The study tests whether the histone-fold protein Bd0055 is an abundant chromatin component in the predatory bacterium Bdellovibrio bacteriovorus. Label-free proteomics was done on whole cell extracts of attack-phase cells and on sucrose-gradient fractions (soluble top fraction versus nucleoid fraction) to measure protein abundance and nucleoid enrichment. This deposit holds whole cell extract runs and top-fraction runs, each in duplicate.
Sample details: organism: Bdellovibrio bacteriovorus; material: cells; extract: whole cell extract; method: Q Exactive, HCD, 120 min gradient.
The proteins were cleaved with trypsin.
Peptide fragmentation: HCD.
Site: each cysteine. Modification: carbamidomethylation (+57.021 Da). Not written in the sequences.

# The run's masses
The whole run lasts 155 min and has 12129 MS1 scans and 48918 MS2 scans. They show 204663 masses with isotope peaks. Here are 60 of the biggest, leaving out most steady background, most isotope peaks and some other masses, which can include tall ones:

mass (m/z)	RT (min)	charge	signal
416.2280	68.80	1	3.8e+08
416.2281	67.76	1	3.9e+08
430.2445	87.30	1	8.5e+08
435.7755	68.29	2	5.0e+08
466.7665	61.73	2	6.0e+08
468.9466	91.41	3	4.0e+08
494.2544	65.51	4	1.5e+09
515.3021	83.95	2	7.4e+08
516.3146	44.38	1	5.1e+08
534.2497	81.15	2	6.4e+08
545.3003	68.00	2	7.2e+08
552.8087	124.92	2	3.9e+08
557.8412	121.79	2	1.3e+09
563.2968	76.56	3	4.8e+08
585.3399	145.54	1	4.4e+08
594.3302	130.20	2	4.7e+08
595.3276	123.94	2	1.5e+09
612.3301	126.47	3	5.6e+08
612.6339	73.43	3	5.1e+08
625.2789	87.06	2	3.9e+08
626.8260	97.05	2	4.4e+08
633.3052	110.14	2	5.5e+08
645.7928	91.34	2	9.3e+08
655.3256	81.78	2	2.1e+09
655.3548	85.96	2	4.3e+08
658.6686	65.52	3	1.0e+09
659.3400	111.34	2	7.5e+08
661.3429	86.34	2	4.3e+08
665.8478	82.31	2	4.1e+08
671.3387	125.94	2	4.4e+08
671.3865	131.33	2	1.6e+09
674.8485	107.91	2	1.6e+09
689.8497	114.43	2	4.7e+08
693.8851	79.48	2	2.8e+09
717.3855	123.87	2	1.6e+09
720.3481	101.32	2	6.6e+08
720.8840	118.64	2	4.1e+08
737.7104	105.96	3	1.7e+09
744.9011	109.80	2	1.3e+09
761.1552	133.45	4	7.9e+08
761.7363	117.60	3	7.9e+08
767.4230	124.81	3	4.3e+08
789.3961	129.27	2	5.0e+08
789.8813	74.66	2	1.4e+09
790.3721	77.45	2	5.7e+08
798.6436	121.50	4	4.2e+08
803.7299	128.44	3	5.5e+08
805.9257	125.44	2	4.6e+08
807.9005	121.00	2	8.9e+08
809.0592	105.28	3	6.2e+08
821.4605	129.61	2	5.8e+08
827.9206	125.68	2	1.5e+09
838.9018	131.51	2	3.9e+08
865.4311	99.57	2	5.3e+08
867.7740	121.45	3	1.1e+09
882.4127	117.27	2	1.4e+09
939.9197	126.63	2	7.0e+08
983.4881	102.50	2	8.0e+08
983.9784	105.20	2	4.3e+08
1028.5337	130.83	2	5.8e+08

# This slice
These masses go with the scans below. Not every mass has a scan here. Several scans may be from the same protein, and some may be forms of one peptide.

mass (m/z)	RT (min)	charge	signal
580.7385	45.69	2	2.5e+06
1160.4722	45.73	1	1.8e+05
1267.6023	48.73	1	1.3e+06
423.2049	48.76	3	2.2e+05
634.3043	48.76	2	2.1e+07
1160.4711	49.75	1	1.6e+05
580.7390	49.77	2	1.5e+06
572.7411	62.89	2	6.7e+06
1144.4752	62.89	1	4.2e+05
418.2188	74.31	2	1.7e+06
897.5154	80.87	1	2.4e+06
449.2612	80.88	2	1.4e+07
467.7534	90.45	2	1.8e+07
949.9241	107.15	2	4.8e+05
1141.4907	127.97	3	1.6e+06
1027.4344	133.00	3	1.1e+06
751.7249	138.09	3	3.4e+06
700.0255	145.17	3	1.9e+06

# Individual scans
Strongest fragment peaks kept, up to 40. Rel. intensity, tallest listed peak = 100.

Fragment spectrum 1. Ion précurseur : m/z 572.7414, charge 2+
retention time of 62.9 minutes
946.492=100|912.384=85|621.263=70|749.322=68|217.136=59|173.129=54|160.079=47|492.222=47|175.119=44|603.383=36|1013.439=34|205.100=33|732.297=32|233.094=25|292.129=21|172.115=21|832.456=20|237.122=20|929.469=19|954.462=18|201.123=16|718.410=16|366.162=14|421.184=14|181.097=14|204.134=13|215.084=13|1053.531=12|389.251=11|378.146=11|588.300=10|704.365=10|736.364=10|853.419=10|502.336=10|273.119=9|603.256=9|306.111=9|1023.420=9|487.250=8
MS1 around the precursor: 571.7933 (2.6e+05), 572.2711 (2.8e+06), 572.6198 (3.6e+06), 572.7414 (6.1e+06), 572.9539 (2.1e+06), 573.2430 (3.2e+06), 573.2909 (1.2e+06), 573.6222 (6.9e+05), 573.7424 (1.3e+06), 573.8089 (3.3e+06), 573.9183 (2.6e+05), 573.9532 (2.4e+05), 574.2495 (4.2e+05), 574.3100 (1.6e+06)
Leading candidate: MTYQEAMDR
Assignment confidence: near certain
Identified fragments: y1+ = 175.119 | a2+ = 205.100 | b2-H2O+ = 215.084 | b2+ = 233.094 | y2-NH3+ = 273.119 | int(YQ) = 292.129 | y6-H2O++ = 366.162 | b3-H2O+ = 378.146 | y3+ = 421.184 | y4+ = 492.222 | y5-H2O+ = 603.256 | y5+ = 621.263 | y6-NH3+ = 732.297 | y6+ = 749.322 | y7+ = 912.384 | y8+ = 1013.439

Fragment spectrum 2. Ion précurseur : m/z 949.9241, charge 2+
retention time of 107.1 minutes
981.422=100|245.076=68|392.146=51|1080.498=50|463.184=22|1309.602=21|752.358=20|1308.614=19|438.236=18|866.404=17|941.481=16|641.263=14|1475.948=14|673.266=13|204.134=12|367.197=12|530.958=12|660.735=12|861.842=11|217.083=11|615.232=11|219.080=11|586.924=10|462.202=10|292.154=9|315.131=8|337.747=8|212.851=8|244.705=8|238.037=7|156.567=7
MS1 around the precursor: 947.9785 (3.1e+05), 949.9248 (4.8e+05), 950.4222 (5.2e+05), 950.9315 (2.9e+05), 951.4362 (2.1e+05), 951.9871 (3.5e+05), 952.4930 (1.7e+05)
Leading candidate: DEFAQDLVN[Deamidated]NNEAAYGK
Assignment confidence: very likely
Competing matches: DEFAQDLVNN[Deamidated]NEAAYGK (long shot)
Too few site-determining ions to place the modification firmly.
Identified fragments (best match): y2+ = 204.134 | a2+ = 217.083 | b2+ = 245.076 | int(AQD) = 315.131 | y3+ = 367.197 | b3+ = 392.146 | y4+ = 438.236 | int(FAQD) = 462.202 | b4+ = 463.184 | y7+ = 752.358 | y8+ = 866.404 | y9+ = 981.422 | y10+ = 1080.498 | y12+ = 1308.614

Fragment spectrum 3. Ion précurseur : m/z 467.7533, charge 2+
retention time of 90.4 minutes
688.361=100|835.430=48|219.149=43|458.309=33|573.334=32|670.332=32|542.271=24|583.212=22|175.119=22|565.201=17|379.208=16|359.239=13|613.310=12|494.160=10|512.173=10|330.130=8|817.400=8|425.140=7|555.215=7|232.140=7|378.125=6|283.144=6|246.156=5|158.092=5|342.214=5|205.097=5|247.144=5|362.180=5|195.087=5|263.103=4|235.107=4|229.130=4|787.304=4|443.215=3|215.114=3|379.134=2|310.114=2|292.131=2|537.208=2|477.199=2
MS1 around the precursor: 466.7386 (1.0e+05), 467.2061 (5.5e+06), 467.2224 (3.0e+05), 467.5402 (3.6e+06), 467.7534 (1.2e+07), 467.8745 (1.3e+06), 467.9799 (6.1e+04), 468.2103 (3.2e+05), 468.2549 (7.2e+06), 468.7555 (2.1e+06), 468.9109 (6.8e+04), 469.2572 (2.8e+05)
Leading candidate: VFDDVLAR
Assignment confidence: likely
Competing matches: VFDDVIAR (long shot)
I/L variants: identical fragment masses.
Identified fragments (best match): y1-NH3+ = 158.092 | y1+ = 175.119 | a2+ = 219.149 | int(FD-CO) = 235.107 | y2+ = 246.156 | b2+ = 247.144 | int(FD) = 263.103 | int(DDV) = 330.130 | y3-NH3+ = 342.214 | y3+ = 359.239 | int(DDVL) = 443.215 | y4+ = 458.309 | b4+ = 477.199 | y5+ = 573.334 | y6+ = 688.361 | y7+ = 835.430
Another precursor seems to contribute: HGDDSAFGAYFGR [z=3] - b2+ = 195.087 | y2+ = 232.140 | b3+ = 310.114 | y3+ = 379.208 | b4+ = 425.140 | b5+ = 512.173 | y4+ = 542.271 | b6+ = 583.212 | y5+ = 613.310 | y6+ = 670.332 | b8+ = 787.304 | y7+ = 817.400

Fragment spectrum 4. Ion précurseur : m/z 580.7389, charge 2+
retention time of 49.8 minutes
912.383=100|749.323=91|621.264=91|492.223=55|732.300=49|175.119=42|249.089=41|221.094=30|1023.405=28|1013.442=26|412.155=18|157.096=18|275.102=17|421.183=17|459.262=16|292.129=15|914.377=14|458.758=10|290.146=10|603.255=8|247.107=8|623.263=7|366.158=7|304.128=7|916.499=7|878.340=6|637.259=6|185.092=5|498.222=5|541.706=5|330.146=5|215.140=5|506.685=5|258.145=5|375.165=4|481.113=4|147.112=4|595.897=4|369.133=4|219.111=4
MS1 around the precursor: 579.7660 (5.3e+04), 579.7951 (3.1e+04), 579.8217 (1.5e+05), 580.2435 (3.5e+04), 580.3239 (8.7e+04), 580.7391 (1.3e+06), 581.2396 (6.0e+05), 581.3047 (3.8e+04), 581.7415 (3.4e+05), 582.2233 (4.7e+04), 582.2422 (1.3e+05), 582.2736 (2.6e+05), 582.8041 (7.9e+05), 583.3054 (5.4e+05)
Against scan 1, the neutral mass is about 15.99 Da heavier. Shared peaks include scan 1's y1+, y3+, y4+, y5+, y6+, y7+ and y8+. Moved by the same mass: scan 1's b2+ to 249.089.
Leading candidate: M[Oxidation]TYQEAMDR
Assignment confidence: near certain
Identified fragments: y1+ = 175.119 | b2-CH4SO+ = 185.092 | a2+ = 221.094 | b2+ = 249.089 | y2+ = 290.146 | int(YQ) = 292.129 | y6-H2O++ = 366.158 | y6++ = 375.165 | b3+ = 412.155 | y3+ = 421.183 | y4+ = 492.223 | y8-H2O++ = 498.222 | y5-H2O+ = 603.255 | y5+ = 621.264 | y6-NH3+ = 732.300 | y6+ = 749.323 | y7+ = 912.383 | y8+ = 1013.442

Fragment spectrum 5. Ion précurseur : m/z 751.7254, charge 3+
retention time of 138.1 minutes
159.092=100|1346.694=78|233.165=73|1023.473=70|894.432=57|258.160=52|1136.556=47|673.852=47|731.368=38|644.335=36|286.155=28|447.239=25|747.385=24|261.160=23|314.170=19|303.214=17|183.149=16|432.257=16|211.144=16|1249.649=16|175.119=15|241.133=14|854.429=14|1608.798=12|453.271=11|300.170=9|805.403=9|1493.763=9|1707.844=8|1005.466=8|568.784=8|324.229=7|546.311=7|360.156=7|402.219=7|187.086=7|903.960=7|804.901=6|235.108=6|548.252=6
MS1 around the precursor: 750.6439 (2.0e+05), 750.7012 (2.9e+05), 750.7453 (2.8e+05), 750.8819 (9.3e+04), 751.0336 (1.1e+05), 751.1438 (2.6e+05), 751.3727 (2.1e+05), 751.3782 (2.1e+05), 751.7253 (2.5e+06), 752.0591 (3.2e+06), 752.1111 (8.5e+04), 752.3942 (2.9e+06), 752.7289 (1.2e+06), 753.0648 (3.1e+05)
Leading candidate: FLWVVDFPLLEYSPDEKR
Assignment confidence: near certain
Identified fragments: W immonium = 159.092 | y1+ = 175.119 | int(PL-CO) = 183.149 | int(PL) = 211.144 | a2+ = 233.165 | int(WV-CO) = 258.160 | b2+ = 261.160 | int(WV) = 286.155 | int(LW) = 300.170 | y2+ = 303.214 | int(VVD) = 314.170 | int(PLL) = 324.229 | int(DFP) = 360.156 | y3+ = 432.257 | b3+ = 447.239 | int(PLLE) = 453.271 | b4+ = 546.311 | y9++ = 568.784 | y5+ = 644.335 | y11++ = 673.852 | y6+ = 731.368 | y12++ = 747.385 | y13++ = 804.901 | y13++ 13C = 805.403 | y14++ = 854.429 | y7+ = 894.432 | y15++ = 903.960 | y8-H2O+ = 1005.466 | y8+ = 1023.473 | y9+ = 1136.556 | y10+ = 1249.649 | y11+ = 1346.694 | y12+ = 1493.763 | y13+ = 1608.798 | y14+ = 1707.844

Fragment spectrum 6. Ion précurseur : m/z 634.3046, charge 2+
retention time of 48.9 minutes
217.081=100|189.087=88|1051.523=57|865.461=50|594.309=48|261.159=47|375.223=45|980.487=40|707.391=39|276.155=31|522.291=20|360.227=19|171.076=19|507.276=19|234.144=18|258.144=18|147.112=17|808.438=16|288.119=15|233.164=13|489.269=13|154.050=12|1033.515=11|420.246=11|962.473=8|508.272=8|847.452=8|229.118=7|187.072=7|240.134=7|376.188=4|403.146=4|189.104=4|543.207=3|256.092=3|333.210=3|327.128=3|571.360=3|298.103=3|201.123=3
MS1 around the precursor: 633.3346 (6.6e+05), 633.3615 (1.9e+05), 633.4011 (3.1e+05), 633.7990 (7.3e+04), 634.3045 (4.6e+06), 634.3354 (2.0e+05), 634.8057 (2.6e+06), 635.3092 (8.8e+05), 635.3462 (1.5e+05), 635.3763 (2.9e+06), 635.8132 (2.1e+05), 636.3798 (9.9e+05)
Leading candidate: SEADGTLSSSVSK
Assignment confidence: near certain
Identified fragments: y1+ = 147.112 | int(AD) = 187.072 | a2+ = 189.087 | int(LS) = 201.123 | b2+ = 217.081 | y2+ = 234.144 | b3+ = 288.119 | y3+ = 333.210 | b4+ = 403.146 | y4+ = 420.246 | y5-H2O+ = 489.269 | y5+ = 507.276 | b6-H2O+ = 543.207 | y6+ = 594.309 | y7+ = 707.391 | y8+ = 808.438 | y9-H2O+ = 847.452 | y9+ = 865.461 | y10-H2O+ = 962.473 | y10+ = 980.487 | y11-H2O+ = 1033.515 | y11+ = 1051.523

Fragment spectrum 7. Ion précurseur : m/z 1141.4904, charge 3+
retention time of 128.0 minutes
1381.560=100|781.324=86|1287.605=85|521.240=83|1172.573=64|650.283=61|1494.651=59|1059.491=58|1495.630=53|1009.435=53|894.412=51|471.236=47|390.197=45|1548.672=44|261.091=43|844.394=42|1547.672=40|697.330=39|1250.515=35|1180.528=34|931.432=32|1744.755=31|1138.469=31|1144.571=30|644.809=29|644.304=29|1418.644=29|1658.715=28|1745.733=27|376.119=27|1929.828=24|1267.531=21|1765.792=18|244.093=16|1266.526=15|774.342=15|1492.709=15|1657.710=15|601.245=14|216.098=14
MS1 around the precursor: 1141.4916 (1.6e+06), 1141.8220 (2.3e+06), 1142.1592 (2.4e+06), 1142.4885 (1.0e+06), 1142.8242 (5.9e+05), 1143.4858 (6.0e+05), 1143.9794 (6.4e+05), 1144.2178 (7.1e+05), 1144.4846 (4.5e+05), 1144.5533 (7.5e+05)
Leading candidate: ADRQPEFSQIDMEMSYIDQEDIMEMNEK
Assignment confidence: near certain
Identified fragments: int(SQ) = 216.098 | int(DQ) = 244.093 | int(ME) = 261.091 | int(DME) = 376.119 | y3+ = 390.197 | b4+ = 471.236 | y4+ = 521.240 | b11++ = 644.304 | b11++ 13C = 644.809 | y5+ = 650.283 | b6+ = 697.330 | b13++ = 774.342 | y6+ = 781.324 | b7+ = 844.394 | y7+ = 894.412 | b8+ = 931.432 | y8+ = 1009.435 | b9+ = 1059.491 | y9+ = 1138.469 | a10+ = 1144.571 | b10+ = 1172.573 | y10+ = 1266.526 | y10+ 13C = 1267.531 | b11+ = 1287.605 | y11+ = 1381.560 | b12+ = 1418.644 | y12+ = 1494.651 | b13+ = 1547.672 | b13+ 13C = 1548.672 | y13+ = 1657.710 | y13+ 13C = 1658.715 | y14+ = 1744.755

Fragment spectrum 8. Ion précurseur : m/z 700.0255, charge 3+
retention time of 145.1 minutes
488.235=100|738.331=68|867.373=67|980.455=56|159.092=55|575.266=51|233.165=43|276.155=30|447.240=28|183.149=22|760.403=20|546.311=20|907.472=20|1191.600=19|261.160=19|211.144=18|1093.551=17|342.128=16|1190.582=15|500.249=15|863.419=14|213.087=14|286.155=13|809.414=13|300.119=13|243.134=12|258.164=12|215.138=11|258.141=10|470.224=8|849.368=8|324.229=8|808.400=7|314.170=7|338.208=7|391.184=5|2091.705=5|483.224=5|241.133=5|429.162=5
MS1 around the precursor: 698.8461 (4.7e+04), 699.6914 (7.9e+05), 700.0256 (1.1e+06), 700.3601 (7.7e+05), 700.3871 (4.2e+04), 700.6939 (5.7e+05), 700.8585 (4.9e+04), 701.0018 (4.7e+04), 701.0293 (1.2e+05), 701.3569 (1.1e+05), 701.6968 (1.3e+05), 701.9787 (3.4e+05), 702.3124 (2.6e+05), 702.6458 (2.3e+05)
Leading candidate: FLWVVDFPLLEYSPDEK selected as M+1
Assignment confidence: near certain
Identified fragments: W immonium = 159.092 | int(PL-CO) = 183.149 | int(PL) = 211.144 | int(PD) = 213.087 | int(LE-CO) = 215.138 | a2+ = 233.165 | int(LE) = 243.134 | y2-H2O+ = 258.141 | b2+ = 261.160 | y2+ = 276.155 | int(WV) = 286.155 | int(SPD) = 300.119 | int(VVD) = 314.170 | int(PLL) = 324.229 | int(PDE) = 342.128 | y3+ = 391.184 | int(SPDE) = 429.162 | b3+ = 447.240 | y4-H2O+ = 470.224 | y4+ = 488.235 | int(WVVD) = 500.249 | b4+ = 546.311 | y5+ = 575.266 | y6+ = 738.331 | b6+ = 760.403 | y7-H2O+ = 849.368 | y7+ = 867.373 | b7+ = 907.472 | y8+ = 980.455 | y9+ = 1093.551

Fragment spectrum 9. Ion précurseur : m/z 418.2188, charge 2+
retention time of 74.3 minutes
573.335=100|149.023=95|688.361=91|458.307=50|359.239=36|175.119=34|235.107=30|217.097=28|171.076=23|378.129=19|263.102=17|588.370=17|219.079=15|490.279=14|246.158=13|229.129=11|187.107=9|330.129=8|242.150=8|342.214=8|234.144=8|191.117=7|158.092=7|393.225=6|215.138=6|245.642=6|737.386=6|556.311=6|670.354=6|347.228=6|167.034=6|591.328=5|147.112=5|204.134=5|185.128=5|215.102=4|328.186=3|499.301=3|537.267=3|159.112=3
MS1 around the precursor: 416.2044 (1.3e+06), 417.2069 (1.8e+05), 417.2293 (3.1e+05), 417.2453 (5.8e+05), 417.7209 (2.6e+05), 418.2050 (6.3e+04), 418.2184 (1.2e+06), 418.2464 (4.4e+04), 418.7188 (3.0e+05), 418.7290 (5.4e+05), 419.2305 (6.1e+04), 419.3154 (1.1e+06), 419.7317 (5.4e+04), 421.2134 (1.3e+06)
Leading candidate: FDDVLAR
Assignment confidence: likely
Competing matches: FDDVIAR (long shot)
I/L variants: identical fragment masses.
Identified fragments (best match): y1-NH3+ = 158.092 | y1+ = 175.119 | int(LA) = 185.128 | int(DV-CO) = 187.107 | int(DV) = 215.102 | y2-NH3+ = 229.129 | a2+ = 235.107 | y2+ = 246.158 | b2+ = 263.102 | int(DVL) = 328.186 | int(DDV) = 330.129 | y3-NH3+ = 342.214 | y3+ = 359.239 | b3+ = 378.129 | y4+ = 458.307 | y5-NH3+ = 556.311 | y5+ = 573.335 | y6-H2O+ = 670.354 | y6+ = 688.361

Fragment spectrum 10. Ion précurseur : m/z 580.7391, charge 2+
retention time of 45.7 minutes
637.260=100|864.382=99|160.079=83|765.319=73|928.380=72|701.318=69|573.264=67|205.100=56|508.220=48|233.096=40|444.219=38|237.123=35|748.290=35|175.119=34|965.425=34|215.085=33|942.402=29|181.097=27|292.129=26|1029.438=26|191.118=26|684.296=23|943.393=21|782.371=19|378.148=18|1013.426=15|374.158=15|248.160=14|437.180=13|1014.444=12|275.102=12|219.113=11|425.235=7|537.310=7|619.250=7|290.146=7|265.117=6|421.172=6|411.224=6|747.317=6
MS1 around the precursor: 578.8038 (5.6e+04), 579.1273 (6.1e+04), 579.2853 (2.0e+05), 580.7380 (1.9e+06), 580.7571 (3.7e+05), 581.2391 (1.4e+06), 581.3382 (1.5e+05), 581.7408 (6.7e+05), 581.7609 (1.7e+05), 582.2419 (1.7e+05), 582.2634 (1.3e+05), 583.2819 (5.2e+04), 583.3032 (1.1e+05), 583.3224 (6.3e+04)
Relative to scan 1, this peptide measures about 16.00 Da heavier. The peaks in common include scan 1's b2+ and y1+. Moved by the same mass: that scan's y3+ to 437.180, y4+ to 508.220, y5+ to 637.260, y6+ to 765.319, y7+ to 928.380.
Leading candidate: MTYQEAM[Oxidation]DR
Assignment confidence: near certain
Identified fragments: y1+ = 175.119 | a2+ = 205.100 | b2-H2O+ = 215.085 | b2+ = 233.096 | int(TY-CO) = 237.123 | int(TY) = 265.117 | y2+ = 290.146 | int(YQ) = 292.129 | y6-H2O++ = 374.158 | b3-H2O+ = 378.148 | int(YQE) = 421.172 | y3+ = 437.180 | y4-CH4SO+ = 444.219 | y4+ = 508.220 | y5-CH4SO+ = 573.264 | y5-H2O+ = 619.250 | y5+ = 637.260 | y6-CH4SO+ = 701.318 | y6-NH3+ = 748.290 | y6+ = 765.319 | y7-CH4SO+ = 864.382 | y7+ = 928.380 | y8-CH4SO+ = 965.425 | y8+ = 1029.438

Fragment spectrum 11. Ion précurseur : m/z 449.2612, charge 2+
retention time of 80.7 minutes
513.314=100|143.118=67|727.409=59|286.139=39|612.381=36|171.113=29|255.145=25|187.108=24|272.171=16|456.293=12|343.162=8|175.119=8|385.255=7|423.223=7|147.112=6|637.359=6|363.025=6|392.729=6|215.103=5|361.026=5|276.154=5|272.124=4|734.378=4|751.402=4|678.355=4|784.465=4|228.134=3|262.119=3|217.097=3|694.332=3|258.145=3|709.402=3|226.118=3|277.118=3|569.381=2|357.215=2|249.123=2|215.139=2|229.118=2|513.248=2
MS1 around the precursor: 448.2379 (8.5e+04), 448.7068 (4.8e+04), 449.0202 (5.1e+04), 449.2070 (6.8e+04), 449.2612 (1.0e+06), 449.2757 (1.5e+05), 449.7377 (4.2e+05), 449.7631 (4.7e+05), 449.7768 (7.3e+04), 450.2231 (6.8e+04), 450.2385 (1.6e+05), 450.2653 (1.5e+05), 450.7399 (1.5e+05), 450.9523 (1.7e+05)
Leading candidate: GIDVGAIPR
Assignment confidence: near certain
Identified fragments: a2+ = 143.118 | b2+ = 171.113 | y1+ = 175.119 | int(DV-CO) = 187.108 | int(DV) = 215.103 | int(VGA) = 228.134 | int(ID) = 229.118 | y2-NH3+ = 255.145 | a3+ = 258.145 | int(DVG) = 272.124 | y2+ = 272.171 | b3+ = 286.139 | int(DVGA) = 343.162 | y3+ = 385.255 | y4+ = 456.293 | y5+ = 513.314 | y6+ = 612.381 | y7-H2O+ = 709.402 | y7+ = 727.409

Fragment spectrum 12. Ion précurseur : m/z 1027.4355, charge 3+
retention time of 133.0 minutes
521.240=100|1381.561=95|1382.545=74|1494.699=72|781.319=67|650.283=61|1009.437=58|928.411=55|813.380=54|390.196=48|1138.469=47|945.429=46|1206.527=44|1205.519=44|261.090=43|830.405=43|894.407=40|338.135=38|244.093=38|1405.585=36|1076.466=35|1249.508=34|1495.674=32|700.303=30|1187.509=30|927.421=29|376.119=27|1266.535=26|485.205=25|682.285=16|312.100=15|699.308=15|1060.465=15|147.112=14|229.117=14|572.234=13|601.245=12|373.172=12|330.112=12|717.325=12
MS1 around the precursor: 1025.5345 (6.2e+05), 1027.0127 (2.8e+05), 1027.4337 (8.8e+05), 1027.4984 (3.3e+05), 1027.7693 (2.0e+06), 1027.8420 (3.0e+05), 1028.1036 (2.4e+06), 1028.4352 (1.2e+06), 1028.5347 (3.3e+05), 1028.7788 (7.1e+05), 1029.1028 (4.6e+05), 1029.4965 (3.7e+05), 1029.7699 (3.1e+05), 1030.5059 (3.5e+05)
Compared with scan 7, the neutral mass is about 342.16 Da lighter. Recurring here: that scan's y4+, y5+, y6+, y7+, y8+, y9+, y10+ and y11+. Shifted by that mass: scan 7's b9+ to 717.325 (b6+ here), b10+ to 830.405 (b7+ here), b11+ to 945.429 (b8+ here), b12+ to 1076.466 (b9+ here), b13+ to 1205.519 (b10+ here).
Leading candidate: QPEFSQIDMEMSYIDQEDIMEMNEK
Assignment confidence: near certain
Identified fragments: y1+ = 147.112 | int(ID) = 229.117 | int(DQ) = 244.093 | int(ME) = 261.090 | b3-NH3+ = 338.135 | y3-NH3+ = 373.172 | int(DME) = 376.119 | y3+ = 390.196 | b4-NH3+ = 485.205 | y4+ = 521.240 | b5-NH3+ = 572.234 | y5+ = 650.283 | y11-H2O++ = 682.285 | b6-H2O+ = 699.308 | b6-NH3+ = 700.303 | b6+ = 717.325 | y6+ = 781.319 | b7-NH3+ = 813.380 | b7+ = 830.405 | y7+ = 894.407 | b8-H2O+ = 927.421 | b8-NH3+ = 928.411 | b8+ = 945.429 | y8+ = 1009.437 | b9+ = 1076.466 | y9+ = 1138.469 | b10-H2O+ = 1187.509 | b10+ = 1205.519 | b10+ 13C = 1206.527 | y10-NH3+ = 1249.508 | y10+ = 1266.535 | y11+ = 1381.561 | b12-H2O+ = 1405.585

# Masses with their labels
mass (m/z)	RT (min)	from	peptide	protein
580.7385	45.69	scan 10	MTYQEAM[Oxidation]DR	aspS
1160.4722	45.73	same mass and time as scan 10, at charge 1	MTYQEAM[Oxidation]DR	aspS
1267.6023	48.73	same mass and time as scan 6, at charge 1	SEADGTLSSSVSK	aspS
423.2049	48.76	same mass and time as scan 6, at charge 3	SEADGTLSSSVSK	aspS
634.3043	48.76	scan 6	SEADGTLSSSVSK	aspS
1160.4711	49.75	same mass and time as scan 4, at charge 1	M[Oxidation]TYQEAMDR	aspS
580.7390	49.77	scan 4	M[Oxidation]TYQEAMDR	aspS
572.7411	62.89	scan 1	MTYQEAMDR	aspS
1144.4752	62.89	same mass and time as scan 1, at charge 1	MTYQEAMDR	aspS
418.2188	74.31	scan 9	FDDVLAR (I or L uncertain)	aspS
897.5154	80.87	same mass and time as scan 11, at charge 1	GIDVGAIPR	aspS
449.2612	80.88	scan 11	GIDVGAIPR	aspS
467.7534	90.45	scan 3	VFDDVLAR (I or L uncertain)	aspS
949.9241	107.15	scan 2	DEFAQDLVN[Deamidated]NNEAAYGK (site uncertain)	aspS
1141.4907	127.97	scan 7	ADRQPEFSQIDMEMSYIDQEDIMEMNEK	aspS
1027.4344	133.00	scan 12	QPEFSQIDMEMSYIDQEDIMEMNEK	aspS
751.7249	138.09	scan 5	FLWVVDFPLLEYSPDEKR	aspS
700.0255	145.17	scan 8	FLWVVDFPLLEYSPDEK selected as M+1	aspS

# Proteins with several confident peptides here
- Scans 1, 2, 3, 4, 5, 6, 7, 8, 9, 10, 11 and 12: 10 peptides of Aspartate--tRNA(Asp/Asn) ligase (aspS, Q6MI59). These scans cover residues 268-295, 306-323, 351-358, 398-410, 467-484 and 497-513 of its 642 residues.